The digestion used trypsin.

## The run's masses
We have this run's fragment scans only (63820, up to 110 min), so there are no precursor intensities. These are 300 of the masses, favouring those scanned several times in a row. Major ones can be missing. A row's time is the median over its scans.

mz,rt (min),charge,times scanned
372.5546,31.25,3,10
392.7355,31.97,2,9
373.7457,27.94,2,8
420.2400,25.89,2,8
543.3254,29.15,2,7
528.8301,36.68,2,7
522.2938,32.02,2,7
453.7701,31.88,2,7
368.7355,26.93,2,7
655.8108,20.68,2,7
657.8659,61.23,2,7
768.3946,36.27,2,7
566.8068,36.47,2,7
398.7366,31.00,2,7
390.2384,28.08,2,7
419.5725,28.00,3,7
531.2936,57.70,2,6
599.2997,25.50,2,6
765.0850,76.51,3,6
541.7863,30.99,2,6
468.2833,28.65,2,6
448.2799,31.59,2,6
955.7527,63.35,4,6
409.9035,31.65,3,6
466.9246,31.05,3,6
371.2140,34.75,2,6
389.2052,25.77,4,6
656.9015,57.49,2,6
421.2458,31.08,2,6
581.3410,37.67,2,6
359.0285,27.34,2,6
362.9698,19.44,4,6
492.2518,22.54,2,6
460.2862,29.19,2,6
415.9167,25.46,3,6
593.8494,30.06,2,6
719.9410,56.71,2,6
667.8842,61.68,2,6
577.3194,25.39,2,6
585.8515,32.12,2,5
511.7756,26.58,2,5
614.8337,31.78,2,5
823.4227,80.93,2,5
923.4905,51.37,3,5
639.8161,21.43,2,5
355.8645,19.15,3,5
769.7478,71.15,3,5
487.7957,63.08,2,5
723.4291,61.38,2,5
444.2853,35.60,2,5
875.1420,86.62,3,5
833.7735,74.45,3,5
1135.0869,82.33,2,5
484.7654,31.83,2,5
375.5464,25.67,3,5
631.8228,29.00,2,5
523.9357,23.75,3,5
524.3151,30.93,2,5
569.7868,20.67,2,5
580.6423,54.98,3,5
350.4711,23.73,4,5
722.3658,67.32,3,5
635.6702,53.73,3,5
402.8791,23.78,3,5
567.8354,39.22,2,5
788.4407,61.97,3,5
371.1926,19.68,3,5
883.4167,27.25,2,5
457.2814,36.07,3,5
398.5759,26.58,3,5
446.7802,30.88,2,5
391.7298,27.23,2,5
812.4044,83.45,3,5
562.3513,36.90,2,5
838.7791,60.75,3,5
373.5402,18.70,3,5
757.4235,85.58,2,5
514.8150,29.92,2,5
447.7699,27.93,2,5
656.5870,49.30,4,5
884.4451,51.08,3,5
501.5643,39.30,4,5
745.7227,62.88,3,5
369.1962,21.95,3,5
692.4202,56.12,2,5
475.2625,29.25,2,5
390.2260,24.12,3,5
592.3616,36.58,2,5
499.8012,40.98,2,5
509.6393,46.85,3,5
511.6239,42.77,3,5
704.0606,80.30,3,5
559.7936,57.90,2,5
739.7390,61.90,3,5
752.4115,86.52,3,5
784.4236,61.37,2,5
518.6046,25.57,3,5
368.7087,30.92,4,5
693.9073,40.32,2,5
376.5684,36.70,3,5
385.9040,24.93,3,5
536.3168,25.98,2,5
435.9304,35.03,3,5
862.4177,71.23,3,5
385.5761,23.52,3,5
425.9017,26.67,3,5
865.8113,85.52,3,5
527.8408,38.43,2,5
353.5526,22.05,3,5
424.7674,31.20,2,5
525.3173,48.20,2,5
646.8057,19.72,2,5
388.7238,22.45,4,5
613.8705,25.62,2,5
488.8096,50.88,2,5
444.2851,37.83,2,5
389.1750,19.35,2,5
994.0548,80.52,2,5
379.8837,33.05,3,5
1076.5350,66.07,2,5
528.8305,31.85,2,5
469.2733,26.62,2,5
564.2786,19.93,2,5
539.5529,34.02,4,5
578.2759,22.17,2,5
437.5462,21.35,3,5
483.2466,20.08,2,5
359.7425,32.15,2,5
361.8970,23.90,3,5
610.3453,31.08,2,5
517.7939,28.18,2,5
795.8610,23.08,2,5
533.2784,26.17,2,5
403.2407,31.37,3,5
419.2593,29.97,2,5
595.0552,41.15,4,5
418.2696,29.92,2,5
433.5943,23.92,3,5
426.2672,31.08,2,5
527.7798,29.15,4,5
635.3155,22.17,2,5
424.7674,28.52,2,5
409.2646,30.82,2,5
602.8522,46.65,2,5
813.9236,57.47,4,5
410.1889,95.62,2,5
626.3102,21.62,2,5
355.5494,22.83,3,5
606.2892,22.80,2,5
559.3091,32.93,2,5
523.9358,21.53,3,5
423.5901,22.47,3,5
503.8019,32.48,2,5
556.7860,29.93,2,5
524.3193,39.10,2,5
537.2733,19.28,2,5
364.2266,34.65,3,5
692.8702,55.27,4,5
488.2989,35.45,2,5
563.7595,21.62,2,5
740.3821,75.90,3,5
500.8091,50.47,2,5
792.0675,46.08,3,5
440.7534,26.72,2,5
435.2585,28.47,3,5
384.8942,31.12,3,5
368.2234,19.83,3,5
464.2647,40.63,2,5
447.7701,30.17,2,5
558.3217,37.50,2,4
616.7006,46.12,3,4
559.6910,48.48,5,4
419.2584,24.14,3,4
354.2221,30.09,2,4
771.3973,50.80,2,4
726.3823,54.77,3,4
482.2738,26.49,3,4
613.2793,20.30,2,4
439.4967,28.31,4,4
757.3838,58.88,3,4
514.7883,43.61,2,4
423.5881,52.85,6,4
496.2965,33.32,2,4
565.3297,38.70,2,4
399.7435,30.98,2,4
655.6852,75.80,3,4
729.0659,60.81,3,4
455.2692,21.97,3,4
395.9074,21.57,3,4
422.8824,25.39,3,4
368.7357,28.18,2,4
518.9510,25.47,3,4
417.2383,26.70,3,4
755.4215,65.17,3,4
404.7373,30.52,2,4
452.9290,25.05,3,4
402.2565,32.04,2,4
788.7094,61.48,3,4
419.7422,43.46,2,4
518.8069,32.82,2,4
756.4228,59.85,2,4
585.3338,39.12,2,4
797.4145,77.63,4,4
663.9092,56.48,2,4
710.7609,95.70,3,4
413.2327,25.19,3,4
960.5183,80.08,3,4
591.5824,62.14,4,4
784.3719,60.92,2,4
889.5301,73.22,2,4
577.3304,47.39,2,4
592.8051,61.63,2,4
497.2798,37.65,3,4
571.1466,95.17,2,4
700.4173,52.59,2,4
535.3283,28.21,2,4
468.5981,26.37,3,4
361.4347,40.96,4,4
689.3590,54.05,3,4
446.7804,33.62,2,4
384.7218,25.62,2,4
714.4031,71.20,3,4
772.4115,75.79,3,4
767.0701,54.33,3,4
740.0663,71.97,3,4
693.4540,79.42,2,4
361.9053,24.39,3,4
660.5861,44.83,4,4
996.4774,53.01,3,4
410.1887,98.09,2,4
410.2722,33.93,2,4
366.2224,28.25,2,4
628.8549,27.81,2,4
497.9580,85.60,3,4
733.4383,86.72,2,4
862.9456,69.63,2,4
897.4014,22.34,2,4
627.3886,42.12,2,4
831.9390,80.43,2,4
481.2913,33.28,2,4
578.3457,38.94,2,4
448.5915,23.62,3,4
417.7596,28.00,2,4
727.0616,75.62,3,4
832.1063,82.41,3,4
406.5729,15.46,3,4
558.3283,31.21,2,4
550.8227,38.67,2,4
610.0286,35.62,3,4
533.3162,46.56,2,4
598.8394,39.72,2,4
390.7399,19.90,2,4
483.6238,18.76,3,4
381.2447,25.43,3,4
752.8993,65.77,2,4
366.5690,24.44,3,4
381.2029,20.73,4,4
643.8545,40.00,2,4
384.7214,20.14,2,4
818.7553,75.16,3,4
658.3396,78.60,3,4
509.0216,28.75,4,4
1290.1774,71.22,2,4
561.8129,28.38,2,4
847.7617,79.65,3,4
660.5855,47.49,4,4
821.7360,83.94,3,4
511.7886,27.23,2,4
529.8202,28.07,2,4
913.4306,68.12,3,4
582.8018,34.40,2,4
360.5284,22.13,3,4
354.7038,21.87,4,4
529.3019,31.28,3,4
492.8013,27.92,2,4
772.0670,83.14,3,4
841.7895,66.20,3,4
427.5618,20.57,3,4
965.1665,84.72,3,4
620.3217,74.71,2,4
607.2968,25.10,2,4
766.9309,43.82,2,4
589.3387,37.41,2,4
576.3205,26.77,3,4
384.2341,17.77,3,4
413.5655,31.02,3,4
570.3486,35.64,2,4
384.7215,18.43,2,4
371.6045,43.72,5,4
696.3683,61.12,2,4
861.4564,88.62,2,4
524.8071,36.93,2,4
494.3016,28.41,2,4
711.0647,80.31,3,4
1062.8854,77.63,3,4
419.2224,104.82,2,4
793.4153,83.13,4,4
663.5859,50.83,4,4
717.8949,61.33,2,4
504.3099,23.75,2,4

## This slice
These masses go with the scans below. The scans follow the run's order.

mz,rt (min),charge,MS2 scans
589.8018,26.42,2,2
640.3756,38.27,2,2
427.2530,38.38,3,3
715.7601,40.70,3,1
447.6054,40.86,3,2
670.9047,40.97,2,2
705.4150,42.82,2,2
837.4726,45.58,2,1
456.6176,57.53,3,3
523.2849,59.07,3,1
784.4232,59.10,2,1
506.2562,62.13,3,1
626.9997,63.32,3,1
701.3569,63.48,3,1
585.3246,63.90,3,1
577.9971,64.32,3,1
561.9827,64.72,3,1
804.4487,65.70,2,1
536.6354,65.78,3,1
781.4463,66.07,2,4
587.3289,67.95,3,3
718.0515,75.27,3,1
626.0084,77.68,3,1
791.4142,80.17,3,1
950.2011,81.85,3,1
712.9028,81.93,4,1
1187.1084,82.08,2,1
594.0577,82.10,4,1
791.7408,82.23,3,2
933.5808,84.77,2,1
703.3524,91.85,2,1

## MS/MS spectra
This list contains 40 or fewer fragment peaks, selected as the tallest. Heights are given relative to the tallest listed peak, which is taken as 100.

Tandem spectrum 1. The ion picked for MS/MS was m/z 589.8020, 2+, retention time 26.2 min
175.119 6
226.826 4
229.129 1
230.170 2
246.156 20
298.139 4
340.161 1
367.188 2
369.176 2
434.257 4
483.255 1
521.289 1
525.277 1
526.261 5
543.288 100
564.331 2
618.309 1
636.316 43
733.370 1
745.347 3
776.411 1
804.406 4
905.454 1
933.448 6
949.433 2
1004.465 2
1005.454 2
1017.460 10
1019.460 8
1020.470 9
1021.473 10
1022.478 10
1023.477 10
Call: [TMTpro]-ESDPAEAR
Reliability: very high
Fragment matches: y5 543.288, b3 636.316, y2 246.156, y1 175.119, b6 933.448, y5-NH3 526.261, b5 804.406, b1 434.257, int. PAE 298.139, y7 745.347, int. PAEA 369.176, y5-H2O 525.277, b2 521.289, b3-H2O 618.309, y2-NH3 229.129, a5 776.411, b4 733.370, a6 905.454

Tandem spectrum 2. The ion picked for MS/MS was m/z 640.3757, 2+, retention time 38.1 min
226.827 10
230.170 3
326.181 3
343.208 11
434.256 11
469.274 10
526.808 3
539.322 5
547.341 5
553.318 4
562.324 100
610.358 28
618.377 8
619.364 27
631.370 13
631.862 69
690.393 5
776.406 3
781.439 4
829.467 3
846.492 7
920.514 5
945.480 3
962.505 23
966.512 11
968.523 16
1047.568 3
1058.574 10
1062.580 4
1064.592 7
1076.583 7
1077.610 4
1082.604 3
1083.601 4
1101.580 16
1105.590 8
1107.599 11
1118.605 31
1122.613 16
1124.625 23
Call: [TMTpro]-EIAYRPAR
Reliability: very high
Fragment matches: prec-NH3^2 631.862, prec-H2O^2 631.370, y3 343.208, b1 434.256, b5^2 469.274, b3 618.377, y7 846.492, b5-NH3 920.514, b2 547.341, b7^2 553.318, b4 781.439, y3-NH3 326.181, y7-NH3 829.467

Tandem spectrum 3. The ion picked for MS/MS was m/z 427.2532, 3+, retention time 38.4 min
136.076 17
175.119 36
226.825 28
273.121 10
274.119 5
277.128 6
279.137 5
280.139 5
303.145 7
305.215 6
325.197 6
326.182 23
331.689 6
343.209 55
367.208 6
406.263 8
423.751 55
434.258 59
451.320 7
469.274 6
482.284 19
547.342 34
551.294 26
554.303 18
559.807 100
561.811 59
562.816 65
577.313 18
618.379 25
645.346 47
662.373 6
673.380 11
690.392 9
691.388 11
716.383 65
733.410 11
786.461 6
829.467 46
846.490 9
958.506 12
The same neutral mass as scan 2, at another charge and at about the same time. Shared peaks include scan 2's b1, b2, b3, b5^2, y3 and y7.
Call: [TMTpro]-EIAYRPAR
Reliability: very high
Fragment matches: y6-NH3 716.383, b1 434.258, y3 343.209, y7^2 423.751, y5-NH3 645.346, y7-NH3 829.467, y1 175.119, b2 547.342, b3 618.379, y3-NH3 326.182, y4-NH3 482.284, immonium Y 136.076, y6 733.410, y7 846.490, a1 406.263, y6^2 367.208, y5^2 331.689, y5 662.373, whole tag 305.215, y3-H2O 325.197, b5^2 469.274

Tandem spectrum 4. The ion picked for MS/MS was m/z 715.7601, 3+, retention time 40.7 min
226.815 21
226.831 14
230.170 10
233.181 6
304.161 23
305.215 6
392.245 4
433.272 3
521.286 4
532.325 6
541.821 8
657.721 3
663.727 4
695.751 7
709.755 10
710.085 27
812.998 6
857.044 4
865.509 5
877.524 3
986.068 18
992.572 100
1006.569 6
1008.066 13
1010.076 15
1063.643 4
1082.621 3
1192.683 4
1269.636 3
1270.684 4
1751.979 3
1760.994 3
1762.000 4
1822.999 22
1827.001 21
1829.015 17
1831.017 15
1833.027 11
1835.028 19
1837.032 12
Call: [TMTpro]-SEK[TMTpro]EVVK[TMTpro]EER
Reliability: very high
Fragment matches: prec-NH3^3 710.085, y2 304.161, b9^2 986.068, prec-H2O^3 709.755, b4^2 541.821, whole tag 305.215, y8^2 812.998, y6^2 532.325, y4 865.509, y7 1192.683, y6 1063.643, b7^2 857.044, b2 521.286, b1 392.245, b4 1082.621, y9^2 877.524

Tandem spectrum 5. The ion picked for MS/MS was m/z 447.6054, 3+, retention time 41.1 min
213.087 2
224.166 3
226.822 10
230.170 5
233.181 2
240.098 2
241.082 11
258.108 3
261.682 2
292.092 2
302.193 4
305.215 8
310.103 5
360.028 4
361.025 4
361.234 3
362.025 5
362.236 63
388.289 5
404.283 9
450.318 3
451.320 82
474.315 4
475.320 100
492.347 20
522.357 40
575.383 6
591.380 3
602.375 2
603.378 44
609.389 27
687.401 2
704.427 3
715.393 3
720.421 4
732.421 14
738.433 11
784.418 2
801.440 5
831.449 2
Call: [TMTpro]-GIQESAK[TMTpro]
Reliability: very high
Fragment matches: b2 475.320, y1 451.320, b1 362.236, b3 603.378, y2 522.357, y3 609.389, b4 732.421, y4 738.433, whole tag 305.215, a3 575.383, b5-H2O 801.440, y4-H2O 720.421, int. QE 258.108, y3-H2O 591.380, a4 704.427, b4-NH3 715.393, int. QE-H2O 240.098, y2^2 261.682

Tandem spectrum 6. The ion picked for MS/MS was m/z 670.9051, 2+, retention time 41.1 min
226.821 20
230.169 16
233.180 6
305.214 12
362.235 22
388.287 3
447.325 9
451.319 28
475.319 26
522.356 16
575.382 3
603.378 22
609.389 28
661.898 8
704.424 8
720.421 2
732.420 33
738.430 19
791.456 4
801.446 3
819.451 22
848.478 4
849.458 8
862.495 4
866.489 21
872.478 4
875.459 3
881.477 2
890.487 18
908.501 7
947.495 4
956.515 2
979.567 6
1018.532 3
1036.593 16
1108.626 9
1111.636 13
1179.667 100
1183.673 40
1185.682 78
The same neutral mass as scan 5, in a different charge state and at about the same time. Recurring here: that scan's b1, b2, b3, b4, y1, y2, y3 and y4.
Call: [TMTpro]-GIQESAK[TMTpro]
Reliability: very high
Fragment matches: b4 732.420, y1 451.319, y3 609.389, b2 475.319, b1 362.235, b3 603.378, b5 819.451, y5 866.489, y4 738.430, b6 890.487, y2 522.356, whole tag 305.214, a2 447.325, a4 704.424, y5-NH3 849.458, prec-H2O^2 661.898, y6 979.567, y5-H2O 848.478, a6 862.495, a5 791.456, b6-H2O 872.478, a3 575.382, b5-H2O 801.446, y4-H2O 720.421

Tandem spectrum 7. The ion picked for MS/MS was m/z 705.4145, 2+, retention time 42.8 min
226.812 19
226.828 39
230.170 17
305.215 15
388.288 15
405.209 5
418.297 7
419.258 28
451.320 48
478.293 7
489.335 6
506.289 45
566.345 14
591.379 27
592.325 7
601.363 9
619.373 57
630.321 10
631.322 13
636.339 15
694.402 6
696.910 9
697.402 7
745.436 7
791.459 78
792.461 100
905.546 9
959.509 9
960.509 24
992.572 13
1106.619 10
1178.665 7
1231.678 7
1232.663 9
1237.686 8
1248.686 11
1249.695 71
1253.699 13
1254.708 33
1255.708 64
Call: [TMTpro]-NSLPQDK[TMTpro]
Reliability: very high
Fragment matches: y4 791.459, b3 619.373, y1 451.320, b2 506.289, b1 419.258, a3 591.379, whole tag 305.215, y2 566.345, b6 959.509, b3-H2O 601.363, a2 478.293, y3 694.402

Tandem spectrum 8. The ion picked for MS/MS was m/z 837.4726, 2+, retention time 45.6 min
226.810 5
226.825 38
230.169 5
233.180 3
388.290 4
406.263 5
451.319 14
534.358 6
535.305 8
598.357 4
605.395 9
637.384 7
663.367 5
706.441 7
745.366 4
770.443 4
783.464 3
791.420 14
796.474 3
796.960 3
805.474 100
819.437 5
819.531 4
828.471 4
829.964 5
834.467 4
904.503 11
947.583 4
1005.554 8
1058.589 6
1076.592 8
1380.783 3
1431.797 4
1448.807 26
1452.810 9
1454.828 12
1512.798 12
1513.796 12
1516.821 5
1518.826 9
Call: [TMTpro]-TEQQLTAM[Oxidation]K[TMTpro]
Reliability: very high
Fragment matches: prec-CH4SO^2 805.474, b4 791.420, y1 451.319, b5 904.503, y3-CH4SO 605.395, b7 1076.592, b6 1005.554, b2 535.305, y4-CH4SO 706.441, b7-H2O 1058.589, y2-CH4SO 534.358, b1 406.263, b3 663.367, y2 598.357, y6-CH4SO 947.583, y4 770.443, prec-H2O^2 828.471, y5-CH4SO 819.531

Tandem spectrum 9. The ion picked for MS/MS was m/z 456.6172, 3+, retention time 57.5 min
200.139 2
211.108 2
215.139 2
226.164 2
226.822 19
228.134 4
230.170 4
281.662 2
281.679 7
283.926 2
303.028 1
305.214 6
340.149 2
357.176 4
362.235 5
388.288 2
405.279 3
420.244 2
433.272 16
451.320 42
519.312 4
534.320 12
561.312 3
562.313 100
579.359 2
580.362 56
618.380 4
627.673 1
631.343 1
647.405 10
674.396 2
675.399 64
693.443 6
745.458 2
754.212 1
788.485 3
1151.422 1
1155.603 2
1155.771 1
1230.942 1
Call: [TMTpro]-GAELIEK[TMTpro]
Reliability: high
Fragment matches: b3 562.313, b4 675.399, y2 580.362, y1 451.320, b2 433.272, a3 534.320, a4 647.405, y2-H2O^2 281.679, y3 693.443, whole tag 305.214, b1 362.235, b5 788.485, a2 405.279, y1^2 226.164

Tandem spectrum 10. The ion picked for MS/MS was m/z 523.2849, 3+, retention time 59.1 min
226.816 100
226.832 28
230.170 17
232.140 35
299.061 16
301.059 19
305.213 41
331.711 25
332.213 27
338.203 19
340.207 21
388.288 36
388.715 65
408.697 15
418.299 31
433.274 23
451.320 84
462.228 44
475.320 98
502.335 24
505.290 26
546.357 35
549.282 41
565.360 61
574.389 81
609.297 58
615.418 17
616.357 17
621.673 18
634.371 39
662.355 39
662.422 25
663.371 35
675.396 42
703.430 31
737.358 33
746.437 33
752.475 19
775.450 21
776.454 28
Call: [TMTpro]-LGVEQQFTEGR
Reliability: very high
Fragment matches: b2 475.320, b3 574.389, y5 609.297, y4 462.228, whole tag 305.213, y2 232.140, y6 737.358, b4 703.430, b1 418.299

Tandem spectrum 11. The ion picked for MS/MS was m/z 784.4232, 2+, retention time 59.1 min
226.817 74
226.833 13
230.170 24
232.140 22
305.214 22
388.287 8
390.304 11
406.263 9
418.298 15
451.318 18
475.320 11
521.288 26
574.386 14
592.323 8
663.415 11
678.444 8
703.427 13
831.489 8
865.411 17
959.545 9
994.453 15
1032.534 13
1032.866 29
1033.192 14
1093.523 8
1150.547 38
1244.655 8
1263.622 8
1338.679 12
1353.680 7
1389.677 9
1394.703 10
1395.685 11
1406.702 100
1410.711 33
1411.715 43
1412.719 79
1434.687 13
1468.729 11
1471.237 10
The same neutral mass as scan 10, in a different charge state and at about the same time. Recurring here: scan 10's b1, b2, b3, b4 and y2.
Call: [TMTpro]-LGVEQQFTEGR
Reliability: very high
Fragment matches: y10 1150.547, whole tag 305.214, y2 232.140, y7 865.411, b1 418.298, y8 994.453, b3 574.386, b4 703.427, a1 390.304, b2 475.320, b6 959.545, b5 831.489, y9 1093.523

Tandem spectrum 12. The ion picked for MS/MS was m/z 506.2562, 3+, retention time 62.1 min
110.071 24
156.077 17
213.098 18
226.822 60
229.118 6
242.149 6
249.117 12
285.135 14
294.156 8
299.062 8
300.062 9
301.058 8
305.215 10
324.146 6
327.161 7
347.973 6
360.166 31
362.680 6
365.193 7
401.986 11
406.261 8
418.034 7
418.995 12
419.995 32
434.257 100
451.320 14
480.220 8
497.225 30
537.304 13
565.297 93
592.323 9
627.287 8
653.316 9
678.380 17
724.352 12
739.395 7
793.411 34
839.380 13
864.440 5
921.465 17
Call: [TMTpro]-EMLDAGVHFGH
Reliability: very high
Fragment matches: b1 434.257, b2 565.297, b4 793.411, y3 360.166, y4 497.225, immonium H 110.071, y2 213.098, y1 156.077, b6 921.465, b3 678.380, int. HF 285.135, a2 537.304, y8 839.380, y4^2 249.117, y7 724.352, whole tag 305.215, y6 653.316, int. GVH 294.156, a1 406.261, y6^2 327.161, int. AGVH 365.193, int. LD 229.118, y7^2 362.680, b5 864.440

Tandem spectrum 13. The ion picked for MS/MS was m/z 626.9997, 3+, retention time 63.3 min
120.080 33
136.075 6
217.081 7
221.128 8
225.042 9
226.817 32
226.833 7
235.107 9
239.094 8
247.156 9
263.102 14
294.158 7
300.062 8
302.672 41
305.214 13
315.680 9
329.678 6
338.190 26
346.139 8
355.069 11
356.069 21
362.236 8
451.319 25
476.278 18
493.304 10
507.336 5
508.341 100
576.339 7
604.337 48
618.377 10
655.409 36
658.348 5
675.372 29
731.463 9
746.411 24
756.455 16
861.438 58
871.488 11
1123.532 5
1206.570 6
Call: [TMTpro]-GNQAADFDTFGK[TMTpro]
Reliability: very high
Fragment matches: y2 508.341, b6 861.438, b3 604.337, y3 655.409, immonium F 120.080, b4 675.372, y1 451.319, b5 746.411, b2 476.278, y4 756.455, int. DF 263.102, whole tag 305.214, y5 871.488, int. DF-CO 235.107, b1 362.236, int. DT 217.081, a3 576.339, b9-H2O 1206.570, b8 1123.532, b4-NH3 658.348

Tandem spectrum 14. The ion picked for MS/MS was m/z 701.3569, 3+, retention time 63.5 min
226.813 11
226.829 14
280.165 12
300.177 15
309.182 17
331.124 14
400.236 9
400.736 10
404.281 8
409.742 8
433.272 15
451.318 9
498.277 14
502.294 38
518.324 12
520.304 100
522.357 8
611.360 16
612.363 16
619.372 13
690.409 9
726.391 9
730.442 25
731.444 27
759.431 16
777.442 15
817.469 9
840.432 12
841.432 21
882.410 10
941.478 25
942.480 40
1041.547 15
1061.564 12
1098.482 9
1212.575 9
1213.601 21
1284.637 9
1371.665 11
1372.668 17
Call: [TMTpro]-VNTASLNSEEMNGLYR
Reliability: high
Fragment matches: b5-H2O 759.431, b5 777.442, b3 619.372, b2 518.324, y7 882.410, b4 690.409, y9 1098.482, b1 404.281

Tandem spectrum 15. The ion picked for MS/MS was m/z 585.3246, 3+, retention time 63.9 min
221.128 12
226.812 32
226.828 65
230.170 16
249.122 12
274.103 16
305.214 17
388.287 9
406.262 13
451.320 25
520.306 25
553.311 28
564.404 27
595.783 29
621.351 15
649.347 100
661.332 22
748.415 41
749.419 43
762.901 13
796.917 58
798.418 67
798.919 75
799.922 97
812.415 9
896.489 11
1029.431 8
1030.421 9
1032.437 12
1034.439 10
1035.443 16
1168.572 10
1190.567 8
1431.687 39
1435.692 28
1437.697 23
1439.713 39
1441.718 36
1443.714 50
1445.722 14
Call: [TMTpro]-TNEVFTGDIK[TMTpro], carrying a sodium ion in place of a proton (+21.982 Da) at an undetermined site
Reliability: high
Fragment matches: b3 649.347, b4 748.415, y7^2 553.311, y2 564.404, b2 520.306, y1 451.320, whole tag 305.214, a3 621.351, b1 406.262, b8 1190.567

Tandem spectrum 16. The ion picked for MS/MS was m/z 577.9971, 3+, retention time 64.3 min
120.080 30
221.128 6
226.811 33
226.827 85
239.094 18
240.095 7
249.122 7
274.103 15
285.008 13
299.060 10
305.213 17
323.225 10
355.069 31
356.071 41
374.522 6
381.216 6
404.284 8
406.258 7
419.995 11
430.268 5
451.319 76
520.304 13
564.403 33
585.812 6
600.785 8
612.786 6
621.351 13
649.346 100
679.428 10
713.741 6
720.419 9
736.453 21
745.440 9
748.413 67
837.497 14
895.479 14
Relative to scan 15, the neutral mass is about 21.98 Da lighter. Shared peaks include scan 15's b1, b2, b3, b4, y1 and y2.
Call: [TMTpro]-TNEVFTGDIK[TMTpro]
Reliability: very high
Fragment matches: b3 649.346, y1 451.319, b4 748.413, y2 564.403, immonium F 120.080, y4 736.453, whole tag 305.213, int. TGD 274.103, b5 895.479, y5 837.497, a3 621.351, b2 520.304, y3 679.428, a4 720.419, int. FT 249.122, b1 406.258, int. FT-CO 221.128

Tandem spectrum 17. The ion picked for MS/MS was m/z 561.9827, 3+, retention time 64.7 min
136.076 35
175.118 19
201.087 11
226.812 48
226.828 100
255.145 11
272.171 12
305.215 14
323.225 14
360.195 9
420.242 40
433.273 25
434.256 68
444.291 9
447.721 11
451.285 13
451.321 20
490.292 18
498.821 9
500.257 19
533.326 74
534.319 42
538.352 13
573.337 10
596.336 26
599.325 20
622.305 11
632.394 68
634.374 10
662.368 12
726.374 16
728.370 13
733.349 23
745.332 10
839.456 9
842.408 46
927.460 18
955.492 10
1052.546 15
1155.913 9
Call: [TMTpro]-DLVPLNEVNNPR
Reliability: very high
Fragment matches: b2 533.326, b3 632.394, y7 842.408, b1 420.242, y5 599.325, y4 500.257, y1 175.118, y9 1052.546, whole tag 305.215, y6 728.370, y2 272.171, y2-NH3 255.145, y8 955.492

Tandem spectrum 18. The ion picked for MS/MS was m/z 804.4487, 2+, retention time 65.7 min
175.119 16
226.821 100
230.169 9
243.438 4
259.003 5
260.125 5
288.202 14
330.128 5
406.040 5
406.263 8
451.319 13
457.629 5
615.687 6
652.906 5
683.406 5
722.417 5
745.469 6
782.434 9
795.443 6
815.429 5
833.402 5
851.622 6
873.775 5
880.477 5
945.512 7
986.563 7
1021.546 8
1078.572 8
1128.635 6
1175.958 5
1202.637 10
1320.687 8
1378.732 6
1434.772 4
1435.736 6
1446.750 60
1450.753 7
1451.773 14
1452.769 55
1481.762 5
Call: [TMTpro]-TSETNALGLELR
Reliability: high
Fragment matches: y1 175.119, y2 288.202, y11 1202.637, b8 1078.572, b1 406.263, b10 1320.687, b7 1021.546, y9 986.563, prec-H2O^2 795.443, y6-NH3 683.406

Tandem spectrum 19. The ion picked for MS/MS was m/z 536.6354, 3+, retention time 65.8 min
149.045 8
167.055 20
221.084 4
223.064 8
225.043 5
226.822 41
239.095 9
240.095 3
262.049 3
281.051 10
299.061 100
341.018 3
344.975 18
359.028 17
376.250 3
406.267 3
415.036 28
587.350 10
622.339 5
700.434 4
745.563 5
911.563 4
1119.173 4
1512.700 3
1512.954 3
Call: [TMTpro]-TSETNALGLELR
Reliability: high
Fragment matches: y5 587.350, b3 622.339, y6 700.434, b1 406.267

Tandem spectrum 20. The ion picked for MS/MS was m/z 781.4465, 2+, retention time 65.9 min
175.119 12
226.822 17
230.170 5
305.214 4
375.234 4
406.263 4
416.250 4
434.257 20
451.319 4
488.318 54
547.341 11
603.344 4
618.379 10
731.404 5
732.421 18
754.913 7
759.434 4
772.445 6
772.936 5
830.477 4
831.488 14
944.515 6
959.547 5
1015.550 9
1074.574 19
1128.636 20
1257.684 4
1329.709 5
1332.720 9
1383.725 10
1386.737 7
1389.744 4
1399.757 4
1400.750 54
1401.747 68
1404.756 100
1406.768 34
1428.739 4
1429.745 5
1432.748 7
Call: [TMTpro]-ELANVQDLTVR
Reliability: very high
Fragment matches: y4 488.318, y10 1128.636, b1 434.257, b7 1074.574, b4 732.421, b5 831.488, y1 175.119, b2 547.341, b3 618.379, y9 1015.550, y8 944.515, prec-H2O^2 772.445, prec-NH3^2 772.936, y6 731.404, b6 959.547, a1 406.263, whole tag 305.214, y7 830.477, y5 603.344, y3 375.234

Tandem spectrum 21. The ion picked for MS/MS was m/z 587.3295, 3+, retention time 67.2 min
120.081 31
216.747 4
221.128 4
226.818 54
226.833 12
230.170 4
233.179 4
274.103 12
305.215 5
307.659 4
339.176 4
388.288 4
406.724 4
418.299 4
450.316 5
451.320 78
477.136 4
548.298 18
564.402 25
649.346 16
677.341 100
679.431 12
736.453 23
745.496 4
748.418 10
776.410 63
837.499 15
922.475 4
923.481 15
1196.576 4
Against scan 16, this peptide measures about 28.00 Da heavier. Recurring here: scan 16's y1, y2, y3, y4 and y5. Shifted by that mass: that scan's b2 to 548.298, b3 to 677.341, b4 to 776.410, b5 to 923.481.
Call: [TMTpro]-T[Formyl]NEVFTGDIK[TMTpro]
Reliability: high
Fragment matches: b3 677.341, y1 451.320, b4 776.410, immonium F 120.081, y2 564.402, y4 736.453, b2 548.298, a3 649.346, b5 923.481, y5 837.499, y3 679.431, int. TGD 274.103, a4 748.418, whole tag 305.215, b8 1196.576

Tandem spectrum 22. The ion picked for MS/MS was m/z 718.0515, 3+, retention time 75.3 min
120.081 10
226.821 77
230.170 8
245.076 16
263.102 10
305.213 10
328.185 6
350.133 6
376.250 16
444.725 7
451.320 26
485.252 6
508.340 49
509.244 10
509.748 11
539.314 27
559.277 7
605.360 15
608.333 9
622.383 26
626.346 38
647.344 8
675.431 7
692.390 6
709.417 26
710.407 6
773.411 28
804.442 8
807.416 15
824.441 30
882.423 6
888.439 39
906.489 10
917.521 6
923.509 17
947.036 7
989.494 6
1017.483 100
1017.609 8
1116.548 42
Call: [TMTpro]-AYSFDEVIVDSNGK[TMTpro]
Reliability: very high
Fragment matches: b6 1017.483, y2 508.340, b7 1116.548, b5 888.439, b3 626.346, y5 824.441, b4 773.411, b2 539.314, y3 622.383, y1 451.320, y4 709.417, y6 923.509, int. DE 245.076, b1 376.250, y3-NH3 605.360, y12^2 807.416, immonium F 120.081, int. FD 263.102, whole tag 305.213, y6-NH3 906.489, b3-H2O 608.333, int. SFD 350.133, int. IVD 328.185, y4-NH3 692.390

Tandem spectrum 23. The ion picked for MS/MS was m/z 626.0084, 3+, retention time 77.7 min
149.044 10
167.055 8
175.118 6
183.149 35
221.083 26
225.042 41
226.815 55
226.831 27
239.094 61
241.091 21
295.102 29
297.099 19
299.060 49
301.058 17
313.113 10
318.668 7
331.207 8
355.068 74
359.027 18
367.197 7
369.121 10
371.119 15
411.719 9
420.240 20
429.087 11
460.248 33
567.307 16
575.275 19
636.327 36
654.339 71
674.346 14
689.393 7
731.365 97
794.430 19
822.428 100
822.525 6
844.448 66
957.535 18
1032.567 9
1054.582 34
Call: [TMTpro]-DFSPAPIIGVDEVGR
Reliability: very high
Fragment matches: b5 822.428, y7 731.365, b3 654.339, y8 844.448, b3-H2O 636.327, y10 1054.582, y4 460.248, b1 420.240, a5 794.430, y5 575.275, y9 957.535, b2 567.307, y6 674.346, b7 1032.567, y3 331.207, y1 175.118

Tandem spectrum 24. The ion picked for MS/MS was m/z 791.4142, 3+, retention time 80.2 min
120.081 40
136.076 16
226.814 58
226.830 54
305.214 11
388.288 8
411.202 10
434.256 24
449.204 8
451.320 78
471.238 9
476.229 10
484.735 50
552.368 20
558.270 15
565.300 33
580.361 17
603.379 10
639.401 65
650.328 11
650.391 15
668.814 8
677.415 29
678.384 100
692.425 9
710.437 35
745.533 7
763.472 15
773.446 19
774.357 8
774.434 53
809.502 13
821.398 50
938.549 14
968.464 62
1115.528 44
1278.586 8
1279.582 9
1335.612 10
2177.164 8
Call: [TMTpro]-SEEGNFFYGVEVASTK[TMTpro]
Reliability: very high
Fragment matches: y1 451.320, y3 639.401, b6 968.464, b5 821.398, b7 1115.528, immonium F 120.081, y4 710.437, y2 552.368, immonium Y 136.076, y6 938.549, y5 809.502, b3 650.328, whole tag 305.214, b9 1335.612, b8+i 1279.582, y4-H2O 692.425, int. YGVE 449.204, b8 1278.586

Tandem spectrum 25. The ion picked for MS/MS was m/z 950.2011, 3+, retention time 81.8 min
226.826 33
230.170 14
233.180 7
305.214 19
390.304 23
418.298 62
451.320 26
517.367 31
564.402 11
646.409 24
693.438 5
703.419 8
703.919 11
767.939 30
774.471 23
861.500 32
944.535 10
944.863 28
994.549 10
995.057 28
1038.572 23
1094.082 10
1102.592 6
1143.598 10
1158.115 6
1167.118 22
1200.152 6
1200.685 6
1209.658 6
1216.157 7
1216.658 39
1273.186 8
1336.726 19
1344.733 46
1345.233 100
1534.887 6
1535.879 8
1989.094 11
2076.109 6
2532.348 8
Call: [TMTpro]-IVEQSPQLDELNSLREEIK[TMTpro]
Reliability: very high
Fragment matches: b1 418.298, b5 861.500, b2 517.367, y10^2 767.939, prec-NH3^3+i 944.863, y1 451.320, b3 646.409, b4 774.471, a1 390.304, whole tag 305.214, y9^2+i 703.919, y2 564.402, y14^2 994.549, prec-NH3^3 944.535, y10+i 1535.879, y9^2 703.419, y18^2 1216.157, y10 1534.887, y17-NH3^2 1158.115, y3 693.438

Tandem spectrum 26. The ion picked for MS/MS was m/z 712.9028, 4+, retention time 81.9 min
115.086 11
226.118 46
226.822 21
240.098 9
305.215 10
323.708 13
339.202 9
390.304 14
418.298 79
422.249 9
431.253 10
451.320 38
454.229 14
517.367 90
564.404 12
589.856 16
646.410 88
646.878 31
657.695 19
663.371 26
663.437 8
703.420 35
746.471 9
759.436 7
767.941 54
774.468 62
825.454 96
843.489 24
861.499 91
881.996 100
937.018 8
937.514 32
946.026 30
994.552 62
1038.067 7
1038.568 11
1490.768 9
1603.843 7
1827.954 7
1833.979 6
Same neutral mass as scan 25, at another charge and at about the same time. Recurring here: scan 25's b3, b4, b5, y1, y2, y9^2, y10^2 and y14^2.
Call: [TMTpro]-IVEQSPQLDELNSLREEIK[TMTpro]
Reliability: very high
Fragment matches: y12^2 881.996, y11^2 825.454, b5 861.499, b2 517.367, b3 646.410, b1 418.298, y14^2 994.552, b4 774.468, y10^2 767.941, int. PQ 226.118, y1 451.320, y9^2 703.420, y13-NH3^2 937.514, y8^2 646.878, y13^2 946.026, y14^3 663.371, b5-H2O 843.489, y7^2 589.856, int. PQLD 454.229, a1 390.304, y2 564.404, y15^2+i 1038.568, whole tag 305.215, int. PQL 339.202, a4 746.471, y13-H2O^2 937.018, y15^2 1038.067

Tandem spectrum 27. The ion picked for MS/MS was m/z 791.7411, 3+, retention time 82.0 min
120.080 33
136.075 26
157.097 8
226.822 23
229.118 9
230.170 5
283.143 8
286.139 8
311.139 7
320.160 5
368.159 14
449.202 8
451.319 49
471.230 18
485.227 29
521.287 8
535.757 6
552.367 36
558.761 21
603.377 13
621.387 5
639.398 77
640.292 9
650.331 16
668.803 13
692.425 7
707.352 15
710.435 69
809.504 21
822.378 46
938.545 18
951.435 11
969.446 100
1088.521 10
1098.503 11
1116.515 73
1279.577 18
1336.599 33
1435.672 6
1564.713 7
Relative to scan 24, the neutral mass is about 0.98 Da heavier. Shared peaks include scan 24's b3, y1, y2, y3, y4, y5 and y6. Moved by the same mass: scan 24's b5 to 822.378, b6 to 969.446, b7 to 1116.515, b8 to 1279.577, b9 to 1336.599.
Call: [TMTpro]-SEEGN[Deamidated]FFYGVEVASTK[TMTpro]
Reliability: very high
Fragment matches: b6 969.446, y3 639.398, b7 1116.515, y4 710.435, y1 451.319, b5 822.378, y2 552.367, b9 1336.599, immonium F 120.080, immonium Y 136.075, y5 809.504, y6 938.545, b8 1279.577, b3 650.331, b4 707.352, int. FYG 368.159, b6-H2O 951.435, b7-H2O 1098.503, a7 1088.521, int. VE 229.118, int. GVE 286.139, b2 521.287, int. FY-CO 283.143, int. YGVE 449.202, int. GV 157.097, b11 1564.713, y4-H2O 692.425, int. FY 311.139, b10 1435.672, y3-H2O 621.387, int. YGV 320.160

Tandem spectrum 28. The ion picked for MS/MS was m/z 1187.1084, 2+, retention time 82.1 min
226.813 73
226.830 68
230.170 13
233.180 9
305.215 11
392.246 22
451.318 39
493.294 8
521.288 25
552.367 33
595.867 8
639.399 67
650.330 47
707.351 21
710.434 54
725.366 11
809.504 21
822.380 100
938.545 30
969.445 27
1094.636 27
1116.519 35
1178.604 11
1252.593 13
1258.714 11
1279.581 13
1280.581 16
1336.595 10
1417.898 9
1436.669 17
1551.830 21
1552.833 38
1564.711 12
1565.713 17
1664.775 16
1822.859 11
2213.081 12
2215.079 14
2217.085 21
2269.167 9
Same neutral mass as scan 27, at another charge and at about the same time. Recurring here: that scan's b9, b11, y1, y2, y3, y4, y5 and y6.
Call: [TMTpro]-SEEGN[Deamidated]FFYGVEVASTK[TMTpro]
Reliability: very high
Fragment matches: b5 822.380, y3 639.399, y4 710.434, b3 650.330, y1 451.318, y11+i 1552.833, b7 1116.519, y2 552.367, y6 938.545, b6 969.445, y8 1094.636, b2 521.288, b1 392.246, b4 707.351, y11 1551.830, y5 809.504, b11+i 1565.713, b8+i 1280.581, b8 1279.581, b11 1564.711, whole tag 305.215, prec-NH3^2 1178.604, b9 1336.595, a2 493.294

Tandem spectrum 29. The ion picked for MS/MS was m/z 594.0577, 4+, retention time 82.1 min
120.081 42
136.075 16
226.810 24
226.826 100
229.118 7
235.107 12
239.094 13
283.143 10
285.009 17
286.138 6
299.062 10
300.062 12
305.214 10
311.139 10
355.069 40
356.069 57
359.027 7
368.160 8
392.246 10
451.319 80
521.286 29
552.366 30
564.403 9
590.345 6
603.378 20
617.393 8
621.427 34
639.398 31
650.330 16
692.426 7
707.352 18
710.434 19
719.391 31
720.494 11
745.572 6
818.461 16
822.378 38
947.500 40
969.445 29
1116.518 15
Same neutral mass as scan 27, in a different charge state and at about the same time. Shared peaks include scan 27's b4, b5, b6, b7, y1, y2, y3 and y4.
Call: [TMTpro]-SEEGN[Deamidated]FFYGVEVASTK[TMTpro]
Reliability: very high
Fragment matches: y1 451.319, immonium F 120.081, b5 822.378, y3 639.398, y2 552.366, b2 521.286, b6 969.445, y4 710.434, b4 707.352, immonium Y 136.075, b3 650.330, b7 1116.518, int. FY 311.139, whole tag 305.214, b1 392.246, int. FY-CO 283.143, int. FYG 368.160, y4-H2O 692.426, int. VE 229.118, int. GVE 286.138

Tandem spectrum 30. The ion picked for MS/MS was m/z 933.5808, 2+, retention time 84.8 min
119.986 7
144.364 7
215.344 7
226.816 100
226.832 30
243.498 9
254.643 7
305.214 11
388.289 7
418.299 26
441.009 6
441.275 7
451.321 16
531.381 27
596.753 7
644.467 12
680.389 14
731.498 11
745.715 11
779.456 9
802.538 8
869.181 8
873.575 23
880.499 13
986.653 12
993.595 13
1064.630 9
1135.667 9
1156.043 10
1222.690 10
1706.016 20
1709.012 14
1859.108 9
Call: [TMTpro]-ILLSAAITVNDK[TMTpro]
Reliability: very high
Fragment matches: b2 531.381, b1 418.299, b6 873.575, y1 451.321, y3 680.389, y5 880.499, y6 993.595, b7 986.653, b3 644.467, b4 731.498, whole tag 305.214, y9 1222.690, y7 1064.630, y4 779.456, y8 1135.667, b5 802.538

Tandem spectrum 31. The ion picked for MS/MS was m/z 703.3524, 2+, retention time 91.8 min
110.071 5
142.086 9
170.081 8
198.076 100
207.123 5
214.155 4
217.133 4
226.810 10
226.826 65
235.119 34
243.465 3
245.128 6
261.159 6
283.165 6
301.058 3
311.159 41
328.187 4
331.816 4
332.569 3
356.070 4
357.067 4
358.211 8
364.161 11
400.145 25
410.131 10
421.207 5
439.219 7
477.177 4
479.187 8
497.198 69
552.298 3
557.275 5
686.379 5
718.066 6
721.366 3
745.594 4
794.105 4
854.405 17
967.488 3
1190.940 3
Call: unknown

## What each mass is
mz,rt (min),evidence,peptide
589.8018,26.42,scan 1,[TMTpro]-ESDPAEAR
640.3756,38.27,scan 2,[TMTpro]-EIAYRPAR
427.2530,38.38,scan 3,[TMTpro]-EIAYRPAR
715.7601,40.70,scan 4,[TMTpro]-SEK[TMTpro]EVVK[TMTpro]EER
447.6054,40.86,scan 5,[TMTpro]-GIQESAK[TMTpro]
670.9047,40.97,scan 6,[TMTpro]-GIQESAK[TMTpro]
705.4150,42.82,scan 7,[TMTpro]-NSLPQDK[TMTpro]
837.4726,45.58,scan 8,[TMTpro]-TEQQLTAM[Oxidation]K[TMTpro]
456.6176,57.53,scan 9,[TMTpro]-GAELIEK[TMTpro]
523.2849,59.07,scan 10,[TMTpro]-LGVEQQFTEGR
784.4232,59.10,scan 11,[TMTpro]-LGVEQQFTEGR
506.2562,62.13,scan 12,[TMTpro]-EMLDAGVHFGH
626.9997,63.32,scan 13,[TMTpro]-GNQAADFDTFGK[TMTpro]
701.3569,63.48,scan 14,[TMTpro]-VNTASLNSEEMNGLYR
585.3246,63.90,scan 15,"[TMTpro]-TNEVFTGDIK[TMTpro] and a sodium ion in place of a proton (+21.982 Da), position not fixed by the fragments"
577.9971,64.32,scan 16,[TMTpro]-TNEVFTGDIK[TMTpro]
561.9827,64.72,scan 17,[TMTpro]-DLVPLNEVNNPR
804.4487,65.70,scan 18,[TMTpro]-TSETNALGLELR
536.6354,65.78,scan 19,[TMTpro]-TSETNALGLELR
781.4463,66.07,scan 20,[TMTpro]-ELANVQDLTVR
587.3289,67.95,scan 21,[TMTpro]-T[Formyl]NEVFTGDIK[TMTpro]
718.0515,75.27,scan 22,[TMTpro]-AYSFDEVIVDSNGK[TMTpro]
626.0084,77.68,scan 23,[TMTpro]-DFSPAPIIGVDEVGR
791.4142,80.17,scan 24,[TMTpro]-SEEGNFFYGVEVASTK[TMTpro]
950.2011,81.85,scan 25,[TMTpro]-IVEQSPQLDELNSLREEIK[TMTpro]
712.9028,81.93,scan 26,[TMTpro]-IVEQSPQLDELNSLREEIK[TMTpro]
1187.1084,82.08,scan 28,[TMTpro]-SEEGN[Deamidated]FFYGVEVASTK[TMTpro]
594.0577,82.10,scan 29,[TMTpro]-SEEGN[Deamidated]FFYGVEVASTK[TMTpro]
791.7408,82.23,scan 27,[TMTpro]-SEEGN[Deamidated]FFYGVEVASTK[TMTpro]
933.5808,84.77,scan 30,[TMTpro]-ILLSAAITVNDK[TMTpro]
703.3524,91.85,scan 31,unknown